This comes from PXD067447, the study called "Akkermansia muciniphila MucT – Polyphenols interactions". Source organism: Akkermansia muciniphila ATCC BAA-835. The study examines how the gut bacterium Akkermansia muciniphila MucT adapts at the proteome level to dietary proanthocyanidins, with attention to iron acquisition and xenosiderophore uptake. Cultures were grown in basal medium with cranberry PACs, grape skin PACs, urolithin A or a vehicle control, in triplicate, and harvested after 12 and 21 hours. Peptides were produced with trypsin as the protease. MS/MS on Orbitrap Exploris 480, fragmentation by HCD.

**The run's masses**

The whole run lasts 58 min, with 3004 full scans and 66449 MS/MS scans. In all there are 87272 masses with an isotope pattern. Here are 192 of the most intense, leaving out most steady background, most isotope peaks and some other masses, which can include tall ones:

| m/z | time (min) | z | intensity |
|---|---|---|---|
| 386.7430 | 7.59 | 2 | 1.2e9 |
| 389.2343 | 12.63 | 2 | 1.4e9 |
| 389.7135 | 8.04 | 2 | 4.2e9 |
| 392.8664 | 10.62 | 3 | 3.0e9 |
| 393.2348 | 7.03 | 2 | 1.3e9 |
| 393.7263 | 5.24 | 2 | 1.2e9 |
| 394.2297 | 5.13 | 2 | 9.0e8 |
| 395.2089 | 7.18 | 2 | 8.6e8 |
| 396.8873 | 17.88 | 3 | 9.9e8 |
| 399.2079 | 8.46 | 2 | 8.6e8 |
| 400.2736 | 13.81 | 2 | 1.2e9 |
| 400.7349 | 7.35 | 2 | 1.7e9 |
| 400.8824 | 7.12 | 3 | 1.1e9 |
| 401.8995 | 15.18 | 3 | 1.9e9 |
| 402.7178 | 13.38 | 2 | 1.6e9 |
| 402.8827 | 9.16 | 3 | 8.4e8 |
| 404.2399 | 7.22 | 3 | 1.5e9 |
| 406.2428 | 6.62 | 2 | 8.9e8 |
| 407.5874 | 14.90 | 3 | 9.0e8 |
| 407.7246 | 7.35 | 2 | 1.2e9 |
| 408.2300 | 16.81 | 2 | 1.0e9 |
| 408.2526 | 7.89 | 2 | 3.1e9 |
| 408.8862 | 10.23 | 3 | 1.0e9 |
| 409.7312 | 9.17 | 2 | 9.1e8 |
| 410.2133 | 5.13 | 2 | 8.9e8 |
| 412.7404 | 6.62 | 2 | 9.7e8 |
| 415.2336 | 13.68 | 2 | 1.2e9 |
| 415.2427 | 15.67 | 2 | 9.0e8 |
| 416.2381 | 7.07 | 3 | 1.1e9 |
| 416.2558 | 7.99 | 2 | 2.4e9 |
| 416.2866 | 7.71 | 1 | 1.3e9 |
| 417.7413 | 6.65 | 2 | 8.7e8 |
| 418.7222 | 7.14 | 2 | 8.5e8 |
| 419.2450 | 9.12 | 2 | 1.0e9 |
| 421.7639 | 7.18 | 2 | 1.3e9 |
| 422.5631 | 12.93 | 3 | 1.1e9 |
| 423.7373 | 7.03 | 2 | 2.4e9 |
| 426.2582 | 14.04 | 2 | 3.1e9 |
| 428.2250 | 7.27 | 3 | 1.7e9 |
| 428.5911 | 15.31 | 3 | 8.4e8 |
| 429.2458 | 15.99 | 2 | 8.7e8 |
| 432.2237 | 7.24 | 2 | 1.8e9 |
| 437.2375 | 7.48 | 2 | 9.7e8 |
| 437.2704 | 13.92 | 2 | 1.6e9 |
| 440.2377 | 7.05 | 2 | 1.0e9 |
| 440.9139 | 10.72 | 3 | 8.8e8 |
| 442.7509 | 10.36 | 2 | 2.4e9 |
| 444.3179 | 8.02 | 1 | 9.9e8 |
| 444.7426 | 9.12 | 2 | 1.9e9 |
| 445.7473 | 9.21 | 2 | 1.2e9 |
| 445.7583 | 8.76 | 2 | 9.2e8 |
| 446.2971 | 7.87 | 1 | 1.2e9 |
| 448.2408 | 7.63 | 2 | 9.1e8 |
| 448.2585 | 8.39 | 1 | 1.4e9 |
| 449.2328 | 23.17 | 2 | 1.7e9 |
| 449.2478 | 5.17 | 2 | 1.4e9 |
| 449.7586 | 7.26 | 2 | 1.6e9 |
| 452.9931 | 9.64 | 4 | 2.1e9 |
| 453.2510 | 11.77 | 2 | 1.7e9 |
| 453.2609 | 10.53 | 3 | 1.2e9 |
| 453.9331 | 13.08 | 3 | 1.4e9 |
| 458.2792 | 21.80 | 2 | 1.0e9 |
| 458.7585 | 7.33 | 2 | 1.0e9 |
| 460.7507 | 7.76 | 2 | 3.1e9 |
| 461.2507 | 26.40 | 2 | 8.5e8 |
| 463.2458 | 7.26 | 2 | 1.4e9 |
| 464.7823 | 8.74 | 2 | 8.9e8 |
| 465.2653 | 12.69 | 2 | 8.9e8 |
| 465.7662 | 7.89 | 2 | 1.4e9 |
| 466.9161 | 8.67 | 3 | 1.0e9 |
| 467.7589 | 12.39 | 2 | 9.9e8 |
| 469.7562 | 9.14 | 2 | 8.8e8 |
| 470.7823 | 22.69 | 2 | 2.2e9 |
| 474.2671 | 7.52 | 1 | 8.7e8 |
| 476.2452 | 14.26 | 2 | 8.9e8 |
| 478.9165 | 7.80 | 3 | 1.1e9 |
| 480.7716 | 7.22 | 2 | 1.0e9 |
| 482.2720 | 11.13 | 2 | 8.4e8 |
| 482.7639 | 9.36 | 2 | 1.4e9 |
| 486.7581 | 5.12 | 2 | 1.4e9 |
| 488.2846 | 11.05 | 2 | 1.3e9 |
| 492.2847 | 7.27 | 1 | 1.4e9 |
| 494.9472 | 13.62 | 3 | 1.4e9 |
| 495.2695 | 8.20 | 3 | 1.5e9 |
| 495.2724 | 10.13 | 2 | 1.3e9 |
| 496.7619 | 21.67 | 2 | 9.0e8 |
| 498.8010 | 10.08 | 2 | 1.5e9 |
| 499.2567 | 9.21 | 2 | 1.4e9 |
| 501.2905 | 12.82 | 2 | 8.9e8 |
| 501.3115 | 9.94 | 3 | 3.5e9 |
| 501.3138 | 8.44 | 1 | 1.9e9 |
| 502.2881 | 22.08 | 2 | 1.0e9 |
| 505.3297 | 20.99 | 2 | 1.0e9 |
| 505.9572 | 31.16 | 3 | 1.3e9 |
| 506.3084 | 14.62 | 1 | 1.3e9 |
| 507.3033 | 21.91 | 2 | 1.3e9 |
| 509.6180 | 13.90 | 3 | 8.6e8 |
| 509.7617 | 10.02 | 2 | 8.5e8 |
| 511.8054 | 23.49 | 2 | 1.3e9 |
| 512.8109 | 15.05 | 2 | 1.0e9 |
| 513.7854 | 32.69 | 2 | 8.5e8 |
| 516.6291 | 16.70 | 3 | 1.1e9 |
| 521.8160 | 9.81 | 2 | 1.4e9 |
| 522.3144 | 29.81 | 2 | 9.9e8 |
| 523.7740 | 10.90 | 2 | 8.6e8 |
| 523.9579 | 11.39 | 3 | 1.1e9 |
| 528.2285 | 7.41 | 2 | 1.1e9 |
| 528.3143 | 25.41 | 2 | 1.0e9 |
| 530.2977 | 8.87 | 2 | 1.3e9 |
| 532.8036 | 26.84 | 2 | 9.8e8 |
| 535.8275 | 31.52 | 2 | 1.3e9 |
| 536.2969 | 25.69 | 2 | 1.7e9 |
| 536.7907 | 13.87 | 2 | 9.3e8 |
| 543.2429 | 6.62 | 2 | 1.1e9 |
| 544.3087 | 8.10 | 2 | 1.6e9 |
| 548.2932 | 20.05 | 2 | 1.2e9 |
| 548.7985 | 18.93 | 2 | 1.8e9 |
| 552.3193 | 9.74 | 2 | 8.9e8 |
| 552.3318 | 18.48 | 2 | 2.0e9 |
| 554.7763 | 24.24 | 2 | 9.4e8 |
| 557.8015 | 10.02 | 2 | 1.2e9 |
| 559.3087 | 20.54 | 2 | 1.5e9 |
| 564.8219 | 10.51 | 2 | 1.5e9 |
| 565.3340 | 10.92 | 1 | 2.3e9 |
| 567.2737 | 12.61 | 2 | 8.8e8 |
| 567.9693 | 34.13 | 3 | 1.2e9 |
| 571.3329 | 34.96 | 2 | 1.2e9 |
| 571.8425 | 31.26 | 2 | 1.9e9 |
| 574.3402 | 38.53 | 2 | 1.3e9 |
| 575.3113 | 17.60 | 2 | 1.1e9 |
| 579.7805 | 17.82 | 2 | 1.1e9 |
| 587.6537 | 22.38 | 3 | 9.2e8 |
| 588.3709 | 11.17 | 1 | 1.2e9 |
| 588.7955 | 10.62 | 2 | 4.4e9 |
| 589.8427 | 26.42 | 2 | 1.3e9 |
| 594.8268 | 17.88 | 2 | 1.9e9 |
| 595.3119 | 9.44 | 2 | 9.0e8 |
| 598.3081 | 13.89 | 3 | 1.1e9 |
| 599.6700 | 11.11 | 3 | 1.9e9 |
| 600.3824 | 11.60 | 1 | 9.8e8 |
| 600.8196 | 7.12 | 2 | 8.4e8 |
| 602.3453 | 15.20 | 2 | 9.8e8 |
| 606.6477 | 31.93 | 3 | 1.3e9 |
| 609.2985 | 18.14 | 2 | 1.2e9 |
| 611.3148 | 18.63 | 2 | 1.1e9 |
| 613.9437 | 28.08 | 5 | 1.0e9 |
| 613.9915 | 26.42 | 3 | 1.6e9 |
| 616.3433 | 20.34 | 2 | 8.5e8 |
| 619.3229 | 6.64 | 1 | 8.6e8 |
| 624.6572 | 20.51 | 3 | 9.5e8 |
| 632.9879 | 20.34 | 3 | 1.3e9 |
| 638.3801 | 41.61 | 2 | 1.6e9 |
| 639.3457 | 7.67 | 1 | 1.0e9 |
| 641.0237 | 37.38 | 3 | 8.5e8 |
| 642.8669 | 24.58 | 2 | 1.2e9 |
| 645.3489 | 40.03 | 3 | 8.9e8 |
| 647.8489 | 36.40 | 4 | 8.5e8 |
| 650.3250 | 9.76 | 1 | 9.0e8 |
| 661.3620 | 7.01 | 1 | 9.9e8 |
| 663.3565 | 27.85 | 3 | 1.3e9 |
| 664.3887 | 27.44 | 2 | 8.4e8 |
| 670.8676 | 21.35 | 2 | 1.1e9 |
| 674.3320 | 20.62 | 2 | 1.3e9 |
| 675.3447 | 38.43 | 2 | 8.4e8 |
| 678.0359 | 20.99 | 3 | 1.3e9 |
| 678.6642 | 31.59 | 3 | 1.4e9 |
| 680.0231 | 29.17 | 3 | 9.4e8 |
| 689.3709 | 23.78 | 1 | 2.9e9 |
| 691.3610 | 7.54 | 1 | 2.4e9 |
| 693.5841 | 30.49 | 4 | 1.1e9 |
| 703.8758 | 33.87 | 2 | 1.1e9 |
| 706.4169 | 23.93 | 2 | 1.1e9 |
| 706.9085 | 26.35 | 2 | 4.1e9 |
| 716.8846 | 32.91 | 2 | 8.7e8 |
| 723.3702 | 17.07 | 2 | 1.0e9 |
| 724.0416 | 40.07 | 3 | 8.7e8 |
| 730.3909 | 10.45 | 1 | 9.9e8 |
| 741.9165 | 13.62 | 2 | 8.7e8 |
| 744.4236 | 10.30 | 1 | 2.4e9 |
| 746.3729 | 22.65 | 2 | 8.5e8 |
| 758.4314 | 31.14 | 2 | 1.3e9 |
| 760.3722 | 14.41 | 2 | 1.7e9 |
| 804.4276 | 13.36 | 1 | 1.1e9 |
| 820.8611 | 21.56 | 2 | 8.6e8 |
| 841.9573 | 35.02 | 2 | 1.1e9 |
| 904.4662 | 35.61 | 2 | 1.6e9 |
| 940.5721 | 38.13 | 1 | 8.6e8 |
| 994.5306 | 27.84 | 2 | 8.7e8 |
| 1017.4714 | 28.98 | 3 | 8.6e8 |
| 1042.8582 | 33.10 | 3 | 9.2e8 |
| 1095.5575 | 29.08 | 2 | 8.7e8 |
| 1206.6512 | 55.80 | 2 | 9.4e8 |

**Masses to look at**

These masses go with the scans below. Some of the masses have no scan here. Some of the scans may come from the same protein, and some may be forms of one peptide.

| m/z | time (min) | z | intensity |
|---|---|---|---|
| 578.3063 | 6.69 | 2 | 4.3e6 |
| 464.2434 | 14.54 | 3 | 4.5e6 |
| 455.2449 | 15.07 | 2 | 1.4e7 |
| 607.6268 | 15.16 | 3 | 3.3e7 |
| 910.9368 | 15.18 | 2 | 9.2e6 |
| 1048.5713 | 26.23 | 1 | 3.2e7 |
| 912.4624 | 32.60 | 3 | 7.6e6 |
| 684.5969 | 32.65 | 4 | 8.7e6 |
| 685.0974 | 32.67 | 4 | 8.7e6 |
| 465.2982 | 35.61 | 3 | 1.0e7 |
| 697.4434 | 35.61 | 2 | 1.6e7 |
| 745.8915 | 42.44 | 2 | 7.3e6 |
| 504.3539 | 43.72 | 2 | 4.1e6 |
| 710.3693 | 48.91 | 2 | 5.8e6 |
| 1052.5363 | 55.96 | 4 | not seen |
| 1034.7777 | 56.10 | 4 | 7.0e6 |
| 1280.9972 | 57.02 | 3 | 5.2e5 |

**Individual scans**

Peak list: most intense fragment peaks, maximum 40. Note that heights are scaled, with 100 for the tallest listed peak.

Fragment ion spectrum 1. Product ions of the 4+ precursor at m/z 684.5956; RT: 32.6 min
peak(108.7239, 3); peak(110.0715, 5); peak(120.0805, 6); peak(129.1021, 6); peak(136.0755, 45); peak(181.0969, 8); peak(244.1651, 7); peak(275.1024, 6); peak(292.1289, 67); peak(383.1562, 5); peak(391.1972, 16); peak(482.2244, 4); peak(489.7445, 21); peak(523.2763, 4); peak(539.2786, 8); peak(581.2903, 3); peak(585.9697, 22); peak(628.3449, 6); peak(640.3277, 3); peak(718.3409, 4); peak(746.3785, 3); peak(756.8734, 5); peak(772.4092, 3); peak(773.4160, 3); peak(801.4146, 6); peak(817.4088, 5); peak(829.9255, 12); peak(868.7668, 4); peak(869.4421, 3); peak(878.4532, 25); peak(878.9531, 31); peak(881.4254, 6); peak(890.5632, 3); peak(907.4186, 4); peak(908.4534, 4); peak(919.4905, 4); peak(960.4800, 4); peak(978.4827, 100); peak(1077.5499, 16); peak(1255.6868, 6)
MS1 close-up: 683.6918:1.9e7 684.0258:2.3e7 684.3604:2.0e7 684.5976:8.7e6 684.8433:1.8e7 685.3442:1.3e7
Interpretation: EGVDVVFAYPGGASMPIHQALSHQPK (0.90)
Source protein: Acetolactate synthase (Amuc_1650, B2UM25)
Labelled peaks: 978.4827 (b19++), 136.0755 (imm. Y), 878.9531 (y17++ isotope), 878.4532 (y17++), 585.9697 (y17+++), 829.9255 (y16++), 244.1651 (y2), 129.1021 (y1-H2O), 801.4146 (y15++), 120.0805 (imm. F), 1255.6868 (y11), 628.3449 (y11++), 817.4088 (b8), 383.1562 (b4-H2O), 110.0715 (imm. H), 523.2763 (y9++), 482.2244 (b5-H2O), 581.2903 (b6-H2O), 869.4421 (y25+++), 746.3785 (b7), 640.3277 (y18+++)

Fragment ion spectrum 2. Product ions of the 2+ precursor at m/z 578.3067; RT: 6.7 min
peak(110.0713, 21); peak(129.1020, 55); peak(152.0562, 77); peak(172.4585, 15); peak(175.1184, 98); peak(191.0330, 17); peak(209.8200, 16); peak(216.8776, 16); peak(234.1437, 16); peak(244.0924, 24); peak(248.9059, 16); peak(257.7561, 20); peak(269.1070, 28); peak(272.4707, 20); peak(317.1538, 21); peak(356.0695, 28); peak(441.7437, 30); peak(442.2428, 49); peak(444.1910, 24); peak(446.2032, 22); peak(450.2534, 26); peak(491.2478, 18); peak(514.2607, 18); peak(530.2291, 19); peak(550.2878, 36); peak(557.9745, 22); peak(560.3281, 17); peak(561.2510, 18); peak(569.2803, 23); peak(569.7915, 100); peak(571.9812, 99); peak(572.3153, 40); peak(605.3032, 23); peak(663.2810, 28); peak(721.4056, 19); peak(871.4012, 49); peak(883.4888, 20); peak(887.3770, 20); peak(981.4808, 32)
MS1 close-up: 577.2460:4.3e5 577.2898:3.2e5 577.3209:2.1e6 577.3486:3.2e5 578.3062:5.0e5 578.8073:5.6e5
Interpretation: KRHEAVMER (0.99)
Source protein: Lipolytic protein G-D-S-L family (Amuc_1544, B2ULH8)
Labelled peaks: 569.7915 (prec-NH3++), 175.1184 (y1), 871.4012 (y7), 981.4808 (b8), 605.3032 (y5), 110.0713 (imm. H), 721.4056 (b6), 491.2478 (b8++), 514.2607 (y8++)

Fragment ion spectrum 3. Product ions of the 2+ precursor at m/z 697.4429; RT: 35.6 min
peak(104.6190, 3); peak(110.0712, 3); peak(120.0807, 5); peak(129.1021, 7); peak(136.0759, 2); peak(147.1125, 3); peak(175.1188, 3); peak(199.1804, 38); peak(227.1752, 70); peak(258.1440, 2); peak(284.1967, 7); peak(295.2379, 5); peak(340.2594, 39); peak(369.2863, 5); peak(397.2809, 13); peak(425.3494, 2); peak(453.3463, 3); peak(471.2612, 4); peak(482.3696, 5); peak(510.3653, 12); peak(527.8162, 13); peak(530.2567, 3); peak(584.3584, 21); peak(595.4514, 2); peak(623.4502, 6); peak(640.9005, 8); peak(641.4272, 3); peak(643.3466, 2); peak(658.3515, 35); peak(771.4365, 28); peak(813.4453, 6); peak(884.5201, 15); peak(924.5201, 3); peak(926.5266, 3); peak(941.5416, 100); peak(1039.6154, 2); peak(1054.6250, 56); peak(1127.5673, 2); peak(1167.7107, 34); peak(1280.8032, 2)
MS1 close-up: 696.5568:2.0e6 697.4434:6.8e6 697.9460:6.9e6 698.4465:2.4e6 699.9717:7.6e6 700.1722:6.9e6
Interpretation: ILLLGILPREEK (0.99)
Source protein: Lipolytic protein G-D-S-L family (Amuc_1544, B2ULH8)
Labelled peaks: 941.5416 (y8), 227.1752 (b2), 1054.6250 (y9), 340.2594 (b3), 199.1804 (a2), 658.3515 (y5), 1167.7107 (y10), 771.4365 (y6), 584.3584 (y10++), 884.5201 (y7), 397.2809 (int LLLG), 527.8162 (y9++), 510.3653 (b5), 640.9005 (y11++), 284.1967 (int LLG), 129.1021 (y1-H2O), 623.4502 (b6), 482.3696 (a5), 147.1125 (y1), 453.3463 (b4), 924.5201 (y8-NH3), 1280.8032 (y11), 595.4514 (a6), 425.3494 (a4), 258.1440 (y2-H2O)

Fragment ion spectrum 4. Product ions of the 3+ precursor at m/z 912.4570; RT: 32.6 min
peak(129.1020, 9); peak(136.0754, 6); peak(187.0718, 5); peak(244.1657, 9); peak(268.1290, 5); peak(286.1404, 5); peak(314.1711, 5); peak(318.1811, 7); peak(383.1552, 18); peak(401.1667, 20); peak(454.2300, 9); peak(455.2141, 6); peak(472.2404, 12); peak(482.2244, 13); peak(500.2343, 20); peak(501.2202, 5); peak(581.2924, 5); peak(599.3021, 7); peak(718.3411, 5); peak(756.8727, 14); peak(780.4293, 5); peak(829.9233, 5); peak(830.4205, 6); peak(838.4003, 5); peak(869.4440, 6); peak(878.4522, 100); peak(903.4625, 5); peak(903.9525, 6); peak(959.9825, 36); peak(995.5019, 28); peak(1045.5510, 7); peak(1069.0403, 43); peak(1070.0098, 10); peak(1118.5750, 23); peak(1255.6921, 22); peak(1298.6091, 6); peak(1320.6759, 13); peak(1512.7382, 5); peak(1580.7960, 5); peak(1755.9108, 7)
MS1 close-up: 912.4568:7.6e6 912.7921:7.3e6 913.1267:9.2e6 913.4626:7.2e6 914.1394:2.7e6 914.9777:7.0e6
Same neutral mass as scan 1, in a different charge state and at about the same time. The peaks in common include that scan's y2, y11, y16++ and y17++.
Interpretation: EGVDVVFAYPGGASMPIHQALSHQPK (0.99)
Source protein: Acetolactate synthase (Amuc_1650, B2UM25)
Labelled peaks: 878.4522 (y17++), 1069.0403 (y20++), 959.9825 (y18++), 995.5019 (y19++), 1118.5750 (y21++), 1255.6921 (y11), 401.1667 (b4), 500.2343 (b5), 383.1552 (b4-H2O), 482.2244 (b5-H2O), 472.2404 (a5), 244.1657 (y2), 129.1020 (y1-H2O), 1045.5510 (y9), 1755.9108 (y17), 599.3021 (b6), 318.1811 (int VFA), 869.4440 (y17-H2O++), 136.0754 (imm. Y), 830.4205 (y16++ isotope), 780.4293 (y7), 581.2924 (b6-H2O), 187.0718 (b2), 314.1711 (int VDV), 268.1290 (b3-H2O), 829.9233 (y16++), 286.1404 (b3)

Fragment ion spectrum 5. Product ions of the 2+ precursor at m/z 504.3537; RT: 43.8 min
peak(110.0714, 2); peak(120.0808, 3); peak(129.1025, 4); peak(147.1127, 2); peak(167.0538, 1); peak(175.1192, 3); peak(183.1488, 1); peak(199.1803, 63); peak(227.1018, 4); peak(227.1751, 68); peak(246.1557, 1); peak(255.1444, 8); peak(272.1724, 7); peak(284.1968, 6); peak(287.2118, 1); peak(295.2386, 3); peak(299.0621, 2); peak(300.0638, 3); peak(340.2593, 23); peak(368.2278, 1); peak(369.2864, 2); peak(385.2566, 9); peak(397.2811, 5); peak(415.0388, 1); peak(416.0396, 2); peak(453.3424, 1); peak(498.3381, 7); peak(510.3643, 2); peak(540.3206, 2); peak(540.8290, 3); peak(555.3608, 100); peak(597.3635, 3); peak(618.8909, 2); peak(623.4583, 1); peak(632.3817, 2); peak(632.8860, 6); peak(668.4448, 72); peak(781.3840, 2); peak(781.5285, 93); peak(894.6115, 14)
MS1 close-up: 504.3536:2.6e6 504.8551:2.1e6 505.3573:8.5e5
Relative to scan 3, the neutral mass is about 386.18 Da lighter. Shared peaks include scan 3's b2, b3, b4 and b5. Shifted by that mass: that scan's y5 to 272.1724 (y2 here), y6 to 385.2566 (y3 here), y7 to 498.3381 (y4 here), y8 to 555.3608 (y5 here), y9 to 668.4448 (y6 here).
Interpretation: ILLLGILPR (0.99)
Source protein: Lipolytic protein G-D-S-L family (Amuc_1544, B2ULH8)
Labelled peaks: 555.3608 (y5), 781.5285 (y7), 668.4448 (y6), 227.1751 (b2), 199.1803 (a2), 340.2593 (b3), 894.6115 (y8), 385.2566 (y3), 255.1444 (y2-NH3), 498.3381 (y4), 272.1724 (y2), 284.1968 (int LLG), 397.2811 (int LLLG), 175.1192 (y1), 510.3643 (b5), 453.3424 (b4), 368.2278 (y3-NH3)

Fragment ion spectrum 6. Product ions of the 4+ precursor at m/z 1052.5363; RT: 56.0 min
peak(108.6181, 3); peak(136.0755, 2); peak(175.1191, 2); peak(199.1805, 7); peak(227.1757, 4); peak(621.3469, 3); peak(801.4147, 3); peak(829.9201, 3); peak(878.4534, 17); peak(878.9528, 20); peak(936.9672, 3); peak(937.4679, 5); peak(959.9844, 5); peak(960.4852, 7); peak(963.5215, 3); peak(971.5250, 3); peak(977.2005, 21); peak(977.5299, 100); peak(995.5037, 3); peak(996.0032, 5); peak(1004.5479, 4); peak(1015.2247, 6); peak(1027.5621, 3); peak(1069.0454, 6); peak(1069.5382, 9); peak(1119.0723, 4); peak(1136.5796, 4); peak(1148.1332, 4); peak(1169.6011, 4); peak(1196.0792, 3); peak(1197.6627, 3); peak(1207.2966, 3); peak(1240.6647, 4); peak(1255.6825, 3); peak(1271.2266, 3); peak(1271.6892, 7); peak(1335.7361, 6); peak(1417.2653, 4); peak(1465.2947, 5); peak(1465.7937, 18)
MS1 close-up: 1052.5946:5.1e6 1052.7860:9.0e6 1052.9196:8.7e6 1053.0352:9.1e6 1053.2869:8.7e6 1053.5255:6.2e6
Interpretation: MTGAEVLVEC[Propionamide]LVREGVDVVFAYPGGASMPIHQALSHQPK (0.30)
Source protein: Acetolactate synthase (Amuc_1650, B2UM25), if the peptide is right
Labelled peaks: 878.9528 (y17++ isotope), 878.4534 (y17++), 1069.5382 (y20++ isotope), 960.4852 (y18++ isotope), 1069.0454 (y20++), 937.4679 (b17++ isotope), 959.9844 (y18++), 996.0032 (y19++ isotope), 1136.5796 (b21-NH3++), 1255.6825 (y11), 936.9672 (b17++), 1027.5621 (y9-H2O), 801.4147 (b8), 829.9201 (b15++), 995.5037 (y19++), 136.0755 (imm. Y)

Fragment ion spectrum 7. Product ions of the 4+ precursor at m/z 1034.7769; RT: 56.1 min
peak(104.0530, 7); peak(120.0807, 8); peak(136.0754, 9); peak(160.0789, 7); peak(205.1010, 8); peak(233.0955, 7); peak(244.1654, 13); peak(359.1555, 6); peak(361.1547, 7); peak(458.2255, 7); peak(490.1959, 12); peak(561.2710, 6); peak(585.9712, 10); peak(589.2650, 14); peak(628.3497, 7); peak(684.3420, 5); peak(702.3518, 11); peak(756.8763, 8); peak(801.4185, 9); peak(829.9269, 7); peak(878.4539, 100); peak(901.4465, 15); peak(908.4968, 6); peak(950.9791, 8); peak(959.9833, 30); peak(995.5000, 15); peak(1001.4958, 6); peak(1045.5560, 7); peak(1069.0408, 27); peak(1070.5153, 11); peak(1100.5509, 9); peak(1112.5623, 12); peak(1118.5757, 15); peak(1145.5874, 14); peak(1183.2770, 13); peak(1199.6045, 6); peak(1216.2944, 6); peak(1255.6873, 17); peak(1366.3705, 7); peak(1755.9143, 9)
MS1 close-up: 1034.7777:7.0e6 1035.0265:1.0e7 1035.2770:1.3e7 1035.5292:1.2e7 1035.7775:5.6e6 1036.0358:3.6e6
Compared with scan 1, this peptide measures about 1400.73 Da heavier. Shared peaks include that scan's y2, y11, y11++, y16++, y17++ and y17+++.
Interpretation: MTGAEVLVECLVREGVDVVFAYPGGASMPIHQALSHQPK (0.90)
Source protein: Acetolactate synthase (Amuc_1650, B2UM25)
Labelled peaks: 878.4539 (y17++), 959.9833 (y18++), 1069.0408 (y20++), 1255.6873 (y11), 1118.5757 (y21++), 901.4465 (b17++), 995.5000 (y19++), 589.2650 (b6), 1145.5874 (y32+++), 1183.2770 (y33+++), 244.1654 (y2), 490.1959 (b5), 1112.5623 (y31+++), 702.3518 (b7), 585.9712 (y17+++), 801.4185 (b8), 1100.5509 (b21-H2O++), 1755.9143 (y17), 136.0754 (imm. Y), 756.8763 (b14-H2O++), 950.9791 (b18++), 205.1010 (a2), 120.0807 (imm. F), 233.0955 (b2), 1045.5560 (y9), 628.3497 (y11++), 829.9269 (y16++), 104.0530 (imm. M), 361.1547 (b4), 1216.2944 (y34+++), 359.1555 (int TGAE), 561.2710 (a6), 908.4968 (y8), 684.3420 (b7-H2O)

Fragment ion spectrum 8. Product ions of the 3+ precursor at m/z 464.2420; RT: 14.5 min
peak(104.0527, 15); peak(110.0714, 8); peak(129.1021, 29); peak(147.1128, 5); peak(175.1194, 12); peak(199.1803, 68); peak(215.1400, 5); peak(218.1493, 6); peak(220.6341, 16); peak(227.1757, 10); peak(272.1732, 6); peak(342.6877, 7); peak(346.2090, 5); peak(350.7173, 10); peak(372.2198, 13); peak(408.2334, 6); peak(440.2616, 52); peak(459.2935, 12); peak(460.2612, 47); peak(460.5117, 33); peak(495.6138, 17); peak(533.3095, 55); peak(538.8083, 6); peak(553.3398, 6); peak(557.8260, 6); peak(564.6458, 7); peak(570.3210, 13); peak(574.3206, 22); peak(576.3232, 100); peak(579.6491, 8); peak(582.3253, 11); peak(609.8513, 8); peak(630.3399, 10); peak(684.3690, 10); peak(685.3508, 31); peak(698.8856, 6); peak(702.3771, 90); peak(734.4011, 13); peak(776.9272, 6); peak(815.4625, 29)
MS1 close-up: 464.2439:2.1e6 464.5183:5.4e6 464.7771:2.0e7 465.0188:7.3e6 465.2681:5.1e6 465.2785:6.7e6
Interpretation: MDDKYGKLPAPR (0.90)
Source protein: Lipolytic protein G-D-S-L family (Amuc_1544, B2ULH8)
Labelled peaks: 440.2616 (y4), 220.6341 (y4++), 104.0527 (imm. M), 175.1194 (y1), 630.3399 (y11++), 553.3398 (y5), 272.1732 (y2)
Apparently also in the isolation window: IIQDLQAK, 2+, precursor 464.78. Ions: 147.1128 (y1), 218.1493 (y2), 227.1757 (b2), 346.2090 (y3), 459.2935 (y4), 574.3206 (y5), 702.3771 (y6), 815.4625 (y7)

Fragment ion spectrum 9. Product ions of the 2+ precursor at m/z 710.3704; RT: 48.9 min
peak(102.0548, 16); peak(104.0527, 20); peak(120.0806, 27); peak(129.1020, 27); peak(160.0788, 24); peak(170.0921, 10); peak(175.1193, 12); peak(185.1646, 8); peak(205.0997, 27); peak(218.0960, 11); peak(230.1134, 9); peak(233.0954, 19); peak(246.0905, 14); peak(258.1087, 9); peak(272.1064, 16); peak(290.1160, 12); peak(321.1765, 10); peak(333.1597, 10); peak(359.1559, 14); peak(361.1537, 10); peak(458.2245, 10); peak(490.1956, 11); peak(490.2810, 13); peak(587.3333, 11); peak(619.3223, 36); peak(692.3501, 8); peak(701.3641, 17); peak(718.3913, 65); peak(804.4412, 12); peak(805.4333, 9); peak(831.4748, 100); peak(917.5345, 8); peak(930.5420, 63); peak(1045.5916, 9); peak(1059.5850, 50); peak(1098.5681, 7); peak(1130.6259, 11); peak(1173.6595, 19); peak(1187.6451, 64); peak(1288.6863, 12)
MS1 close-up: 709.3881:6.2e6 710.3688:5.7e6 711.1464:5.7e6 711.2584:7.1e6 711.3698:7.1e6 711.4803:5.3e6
Against scan 7, this peptide measures about 2716.35 Da lighter. The peaks in common include scan 7's b2, b4 and b5.
Interpretation: MTGAEVLVECLVR (0.99)
Source protein: Acetolactate synthase (Amuc_1650, B2UM25)
Labelled peaks: 831.4748 (y7), 718.3913 (y6), 1187.6451 (y11), 930.5420 (y8), 1059.5850 (y9), 619.3223 (y5), 205.0997 (a2), 104.0527 (imm. M), 233.0954 (b2), 701.3641 (prec-H2O++), 272.1064 (b3-H2O), 102.0548 (imm. E), 359.1559 (int TGAE), 490.2810 (y4), 290.1160 (b3), 1288.6863 (y12), 175.1193 (y1), 490.1956 (b5), 1130.6259 (y10), 361.1537 (b4), 333.1597 (a4), 258.1087 (int GAE), 230.1134 (int TGA)

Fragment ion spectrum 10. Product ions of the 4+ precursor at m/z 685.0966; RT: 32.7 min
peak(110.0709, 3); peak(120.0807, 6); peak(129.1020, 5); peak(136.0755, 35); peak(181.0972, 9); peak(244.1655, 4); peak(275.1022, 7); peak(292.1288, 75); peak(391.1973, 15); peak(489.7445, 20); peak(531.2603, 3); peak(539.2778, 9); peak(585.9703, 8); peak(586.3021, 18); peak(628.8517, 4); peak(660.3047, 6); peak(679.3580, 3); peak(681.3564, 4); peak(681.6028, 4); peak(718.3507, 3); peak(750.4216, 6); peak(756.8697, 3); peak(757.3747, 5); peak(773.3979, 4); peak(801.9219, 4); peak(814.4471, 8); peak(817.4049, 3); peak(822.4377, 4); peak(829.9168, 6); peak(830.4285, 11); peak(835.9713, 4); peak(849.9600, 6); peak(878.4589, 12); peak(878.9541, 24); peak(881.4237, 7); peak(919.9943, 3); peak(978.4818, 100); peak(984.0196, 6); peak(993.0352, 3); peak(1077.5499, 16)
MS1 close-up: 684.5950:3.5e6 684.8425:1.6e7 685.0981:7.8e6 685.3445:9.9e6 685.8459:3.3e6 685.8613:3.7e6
Interpretation: not identified

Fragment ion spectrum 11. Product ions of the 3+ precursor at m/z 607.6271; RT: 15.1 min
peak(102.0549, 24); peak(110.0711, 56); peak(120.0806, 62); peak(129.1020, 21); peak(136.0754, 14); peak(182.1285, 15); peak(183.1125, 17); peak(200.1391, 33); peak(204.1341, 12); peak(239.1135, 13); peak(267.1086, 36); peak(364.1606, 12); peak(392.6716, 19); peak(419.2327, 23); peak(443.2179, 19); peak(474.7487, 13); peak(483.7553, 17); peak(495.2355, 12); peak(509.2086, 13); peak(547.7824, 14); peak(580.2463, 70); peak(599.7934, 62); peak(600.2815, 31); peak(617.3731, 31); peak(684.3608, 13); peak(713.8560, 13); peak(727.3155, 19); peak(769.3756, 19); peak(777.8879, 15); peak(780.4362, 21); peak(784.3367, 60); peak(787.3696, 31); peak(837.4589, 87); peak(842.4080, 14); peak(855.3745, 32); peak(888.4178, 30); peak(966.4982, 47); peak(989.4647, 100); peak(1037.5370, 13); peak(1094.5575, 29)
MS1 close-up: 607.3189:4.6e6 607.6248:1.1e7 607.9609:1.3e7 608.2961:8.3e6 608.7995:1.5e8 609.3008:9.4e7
Interpretation: HEQGGAFGAEGYGRVTGK (0.99)
Source protein: Acetolactate synthase (Amuc_1650, B2UM25)
Labelled peaks: 837.4589 (y8), 580.2463 (b6), 120.0806 (imm. F), 784.3367 (b8), 110.0711 (imm. H), 966.4982 (y9), 267.1086 (b2), 855.3745 (b9), 617.3731 (y6), 1094.5575 (y11), 102.0549 (imm. E), 419.2327 (y8++), 129.1020 (y1-H2O), 780.4362 (y7), 727.3155 (b7), 392.6716 (b8++), 769.3756 (y16-NH3++), 483.7553 (y9++), 777.8879 (y16++), 842.4080 (y17++), 136.0754 (imm. Y), 547.7824 (y11++), 239.1135 (a2), 1037.5370 (y10), 474.7487 (y9-H2O++), 713.8560 (y15++), 509.2086 (b5), 204.1341 (y2), 364.1606 (b7++)

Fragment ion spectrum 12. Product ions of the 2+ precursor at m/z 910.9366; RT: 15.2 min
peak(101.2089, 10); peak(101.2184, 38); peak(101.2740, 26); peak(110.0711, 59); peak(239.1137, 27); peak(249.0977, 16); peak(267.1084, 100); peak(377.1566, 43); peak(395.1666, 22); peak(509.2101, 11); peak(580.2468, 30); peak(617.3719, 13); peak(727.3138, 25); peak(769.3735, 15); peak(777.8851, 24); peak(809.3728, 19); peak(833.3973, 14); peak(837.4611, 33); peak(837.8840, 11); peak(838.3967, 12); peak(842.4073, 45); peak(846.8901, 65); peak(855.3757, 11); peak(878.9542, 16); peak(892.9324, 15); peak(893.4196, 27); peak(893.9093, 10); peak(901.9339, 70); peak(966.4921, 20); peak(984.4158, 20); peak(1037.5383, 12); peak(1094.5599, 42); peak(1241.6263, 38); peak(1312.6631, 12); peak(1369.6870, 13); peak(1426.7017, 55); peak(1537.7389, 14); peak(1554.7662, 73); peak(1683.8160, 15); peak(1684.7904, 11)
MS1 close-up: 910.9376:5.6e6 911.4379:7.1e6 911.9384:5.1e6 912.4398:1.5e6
The same neutral mass as scan 11, at another charge and at about the same time. Shared peaks include that scan's b9, y6, y8, y9, y10, y11, y16++ and y17++.
Interpretation: HEQGGAFGAEGYGRVTGK (0.99)
Source protein: Acetolactate synthase (Amuc_1650, B2UM25)
Labelled peaks: 267.1084 (b2), 1554.7662 (y16), 901.9339 (prec-H2O++), 110.0711 (imm. H), 1426.7017 (y15), 842.4073 (y17++), 377.1566 (b3-H2O), 1094.5599 (y11), 1241.6263 (y12), 837.4611 (y8), 580.2468 (b6), 239.1137 (a2), 727.3138 (b7), 777.8851 (y16++), 395.1666 (b3), 984.4158 (b10), 966.4921 (y9), 809.3728 (b16++), 249.0977 (b2-H2O), 1683.8160 (y17), 769.3735 (y16-NH3++), 1537.7389 (y16-NH3), 833.3973 (y17-H2O++), 1369.6870 (y14), 617.3719 (y6), 1037.5383 (y10), 1312.6631 (y13), 837.8840 (b17++), 855.3757 (b9), 509.2101 (b5)

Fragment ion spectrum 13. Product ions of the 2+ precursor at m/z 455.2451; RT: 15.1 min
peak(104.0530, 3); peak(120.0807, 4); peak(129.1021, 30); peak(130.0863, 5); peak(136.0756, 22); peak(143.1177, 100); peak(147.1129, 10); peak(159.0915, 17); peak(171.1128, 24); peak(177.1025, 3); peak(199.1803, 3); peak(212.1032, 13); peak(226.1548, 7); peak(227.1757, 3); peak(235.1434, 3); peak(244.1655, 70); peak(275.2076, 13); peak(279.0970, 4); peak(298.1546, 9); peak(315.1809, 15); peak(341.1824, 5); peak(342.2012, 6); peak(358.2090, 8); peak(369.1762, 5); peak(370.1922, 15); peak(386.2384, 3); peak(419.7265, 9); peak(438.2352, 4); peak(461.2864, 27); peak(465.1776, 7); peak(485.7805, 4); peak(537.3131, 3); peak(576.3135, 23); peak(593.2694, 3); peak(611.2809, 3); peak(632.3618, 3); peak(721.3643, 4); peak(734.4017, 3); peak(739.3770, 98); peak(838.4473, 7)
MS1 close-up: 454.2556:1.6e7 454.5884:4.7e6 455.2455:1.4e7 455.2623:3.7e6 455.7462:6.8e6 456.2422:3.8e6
Interpretation: AVYDWKK (0.99)
Source protein: Lipolytic protein G-D-S-L family (Amuc_1544, B2ULH8)
Labelled peaks: 143.1177 (a2), 739.3770 (y5), 129.1021 (y1-H2O), 461.2864 (y3), 171.1128 (b2), 576.3135 (y4), 136.0756 (imm. Y), 159.0915 (imm. W), 370.1922 (y5++), 315.1809 (int WK), 275.2076 (y2), 147.1129 (y1), 419.7265 (y6++), 838.4473 (y6), 465.1776 (int YDW), 130.0863 (y1-NH3), 279.0970 (int YD), 721.3643 (y5-H2O), 593.2694 (int YDWK)

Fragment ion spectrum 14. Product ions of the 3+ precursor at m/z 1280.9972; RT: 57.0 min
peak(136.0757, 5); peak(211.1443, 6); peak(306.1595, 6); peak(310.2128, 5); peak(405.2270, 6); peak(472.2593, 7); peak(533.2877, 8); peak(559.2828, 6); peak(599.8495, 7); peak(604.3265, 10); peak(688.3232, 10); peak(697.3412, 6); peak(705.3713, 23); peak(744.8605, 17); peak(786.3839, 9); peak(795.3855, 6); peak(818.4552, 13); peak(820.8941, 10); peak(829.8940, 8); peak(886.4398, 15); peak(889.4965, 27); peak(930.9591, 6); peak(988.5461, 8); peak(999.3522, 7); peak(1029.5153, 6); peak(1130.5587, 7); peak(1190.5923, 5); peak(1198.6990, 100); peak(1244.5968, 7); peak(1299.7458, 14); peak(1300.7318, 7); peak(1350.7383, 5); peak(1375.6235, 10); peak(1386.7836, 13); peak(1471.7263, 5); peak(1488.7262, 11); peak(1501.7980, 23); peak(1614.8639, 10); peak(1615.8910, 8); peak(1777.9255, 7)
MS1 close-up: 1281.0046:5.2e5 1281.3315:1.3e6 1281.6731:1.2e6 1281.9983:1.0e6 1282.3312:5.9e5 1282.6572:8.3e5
Interpretation: VGVCISTSGPGATNM[Oxidation]ITSIADAYLDSTPLVAITAQVMR via the M+1 peak (0.85)
Source protein: Acetolactate synthase (Amuc_1650, B2UM25)
Labelled peaks: 1198.6990 (y11), 889.4965 (y8), 1501.7980 (y14), 705.3713 (y6), 1299.7458 (y12), 818.4552 (y7), 1386.7836 (y13), 1614.8639 (y15), 604.3265 (y5), 786.3839 (b9-H2O), 988.5461 (y9), 533.2877 (y4), 1130.5587 (b13), 599.8495 (y11++), 472.2593 (b5), 1244.5968 (b14), 1777.9255 (y16), 405.2270 (y3), 559.2828 (b6), 1029.5153 (b12), 211.1443 (int PL), 306.1595 (y2), 136.0757 (imm. Y), 310.2128 (int PLV)

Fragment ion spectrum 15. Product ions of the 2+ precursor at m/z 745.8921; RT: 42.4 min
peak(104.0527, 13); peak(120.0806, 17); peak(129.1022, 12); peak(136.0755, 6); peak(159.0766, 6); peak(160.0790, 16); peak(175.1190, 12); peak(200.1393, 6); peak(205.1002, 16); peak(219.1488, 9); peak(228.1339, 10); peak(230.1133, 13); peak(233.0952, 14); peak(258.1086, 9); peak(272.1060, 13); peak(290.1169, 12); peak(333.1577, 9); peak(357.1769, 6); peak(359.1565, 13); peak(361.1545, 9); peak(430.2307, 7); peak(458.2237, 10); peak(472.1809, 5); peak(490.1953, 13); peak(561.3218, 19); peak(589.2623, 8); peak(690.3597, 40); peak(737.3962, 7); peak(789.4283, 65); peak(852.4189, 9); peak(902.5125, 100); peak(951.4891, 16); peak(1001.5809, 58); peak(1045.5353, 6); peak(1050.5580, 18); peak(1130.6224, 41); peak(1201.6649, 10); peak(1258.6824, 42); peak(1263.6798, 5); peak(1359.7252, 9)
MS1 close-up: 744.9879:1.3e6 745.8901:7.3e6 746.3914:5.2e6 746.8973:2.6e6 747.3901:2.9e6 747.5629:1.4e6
Compared with scan 9, the neutral mass is about 71.04 Da heavier. The peaks in common include that scan's b2, b3, b4, b5 and y1. Shifted by that mass: scan 9's y4 to 561.3218, y5 to 690.3597, y6 to 789.4283, y7 to 902.5125, y8 to 1001.5809.
Interpretation: MTGAEVLVEC[Propionamide]LVR (0.70)
Source protein: Acetolactate synthase (Amuc_1650, B2UM25), if the peptide is right
Labelled peaks: 902.5125 (y7), 789.4283 (y6), 1001.5809 (y8), 1258.6824 (y11), 1130.6224 (y9), 690.3597 (y5), 561.3218 (y4), 205.1002 (a2), 233.0952 (b2), 490.1953 (b5), 272.1060 (b3-H2O), 230.1133 (int TGA), 359.1565 (int TGAE), 104.0527 (imm. M), 175.1190 (y1), 290.1169 (b3), 1201.6649 (y10), 258.1086 (int GAE), 361.1545 (b4), 333.1577 (a4), 1359.7252 (y12), 589.2623 (b6), 159.0766 (int TG), 357.1769 (int GAEV), 472.1809 (b5-H2O)

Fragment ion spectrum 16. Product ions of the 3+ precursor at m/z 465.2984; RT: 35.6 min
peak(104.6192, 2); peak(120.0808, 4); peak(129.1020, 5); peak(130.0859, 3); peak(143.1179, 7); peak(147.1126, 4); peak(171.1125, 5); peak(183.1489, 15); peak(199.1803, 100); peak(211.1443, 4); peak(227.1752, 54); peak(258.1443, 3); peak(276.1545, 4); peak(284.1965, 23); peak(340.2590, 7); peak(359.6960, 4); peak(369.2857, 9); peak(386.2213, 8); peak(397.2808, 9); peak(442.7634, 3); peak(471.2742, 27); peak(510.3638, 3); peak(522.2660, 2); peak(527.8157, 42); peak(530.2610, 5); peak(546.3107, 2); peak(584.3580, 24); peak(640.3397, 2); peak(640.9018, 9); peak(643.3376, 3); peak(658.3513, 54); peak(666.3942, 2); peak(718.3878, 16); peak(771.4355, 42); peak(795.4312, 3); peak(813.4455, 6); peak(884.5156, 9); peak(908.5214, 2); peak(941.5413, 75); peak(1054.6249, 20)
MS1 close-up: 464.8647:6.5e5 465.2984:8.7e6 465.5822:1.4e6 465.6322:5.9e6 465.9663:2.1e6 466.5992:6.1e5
The same neutral mass as scan 3, at another charge and at about the same time. Recurring here: that scan's y5, y6, y7, y8, y9, y9++, y10++ and y11++.
Interpretation: ILLLGILPREEK (0.99)
Source protein: Lipolytic protein G-D-S-L family (Amuc_1544, B2ULH8)
Labelled peaks: 199.1803 (a2), 941.5413 (y8), 658.3513 (y5), 227.1752 (b2), 527.8157 (y9++), 771.4355 (y6), 471.2742 (y8++), 584.3580 (y10++), 284.1965 (int LLG), 1054.6249 (y9), 183.1489 (int LP-CO), 884.5156 (y7), 640.9018 (y11++), 397.2808 (int LLLG), 386.2213 (y6++), 340.2590 (b3), 143.1179 (int LG-CO), 171.1125 (int LG), 129.1020 (y1-H2O), 147.1126 (y1), 211.1443 (int LP), 276.1545 (y2), 442.7634 (y7++), 258.1443 (y2-H2O), 510.3638 (b5), 130.0859 (y1-NH3), 640.3397 (y5-H2O)

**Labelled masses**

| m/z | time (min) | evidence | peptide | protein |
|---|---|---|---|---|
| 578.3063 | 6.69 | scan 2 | KRHEAVMER | Lipolytic protein G-D-S-L family (B2ULH8) |
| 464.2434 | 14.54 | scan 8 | MDDKYGKLPAPR | Lipolytic protein G-D-S-L family (B2ULH8) |
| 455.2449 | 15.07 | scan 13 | AVYDWKK | Lipolytic protein G-D-S-L family (B2ULH8) |
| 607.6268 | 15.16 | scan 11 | HEQGGAFGAEGYGRVTGK | Acetolactate synthase (B2UM25) |
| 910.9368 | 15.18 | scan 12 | HEQGGAFGAEGYGRVTGK | Acetolactate synthase (B2UM25) |
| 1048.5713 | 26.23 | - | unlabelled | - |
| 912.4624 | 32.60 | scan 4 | EGVDVVFAYPGGASMPIHQALSHQPK | Acetolactate synthase (B2UM25) |
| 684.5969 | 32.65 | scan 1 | EGVDVVFAYPGGASMPIHQALSHQPK | Acetolactate synthase (B2UM25) |
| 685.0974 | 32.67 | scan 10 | unlabelled | - |
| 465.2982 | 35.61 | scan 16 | ILLLGILPREEK | Lipolytic protein G-D-S-L family (B2ULH8) |
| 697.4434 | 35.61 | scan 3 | ILLLGILPREEK | Lipolytic protein G-D-S-L family (B2ULH8) |
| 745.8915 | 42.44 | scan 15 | MTGAEVLVEC[Propionamide]LVR (uncertain) | Acetolactate synthase (B2UM25), if the peptide is right |
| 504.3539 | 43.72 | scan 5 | ILLLGILPR | Lipolytic protein G-D-S-L family (B2ULH8) |
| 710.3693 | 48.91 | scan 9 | MTGAEVLVECLVR | Acetolactate synthase (B2UM25) |
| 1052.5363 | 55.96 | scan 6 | MTGAEVLVEC[Propionamide]LVREGVDVVFAYPGGASMPIHQALSHQPK (only a guess) | Acetolactate synthase (B2UM25), if the peptide is right |
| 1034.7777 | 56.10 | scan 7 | MTGAEVLVECLVREGVDVVFAYPGGASMPIHQALSHQPK | Acetolactate synthase (B2UM25) |
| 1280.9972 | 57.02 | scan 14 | VGVCISTSGPGATNM[Oxidation]ITSIADAYLDSTPLVAITAQVMR via the M+1 peak | Acetolactate synthase (B2UM25) |

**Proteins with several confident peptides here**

- Scans 1, 4, 7, 9, 11, 12 and 14: 5 peptides of Acetolactate synthase (Amuc_1650, B2UM25). These scans cover residues 16-54 and 62-117 of its 617 residues. Scans 6 and 15 may belong here too.
- Scans 2, 3, 5, 8, 13 and 16: 5 peptides of Lipolytic protein G-D-S-L family (Amuc_1544, B2ULH8). These scans cover residues 40-54, 169-180 and 249-260 of its 260 residues.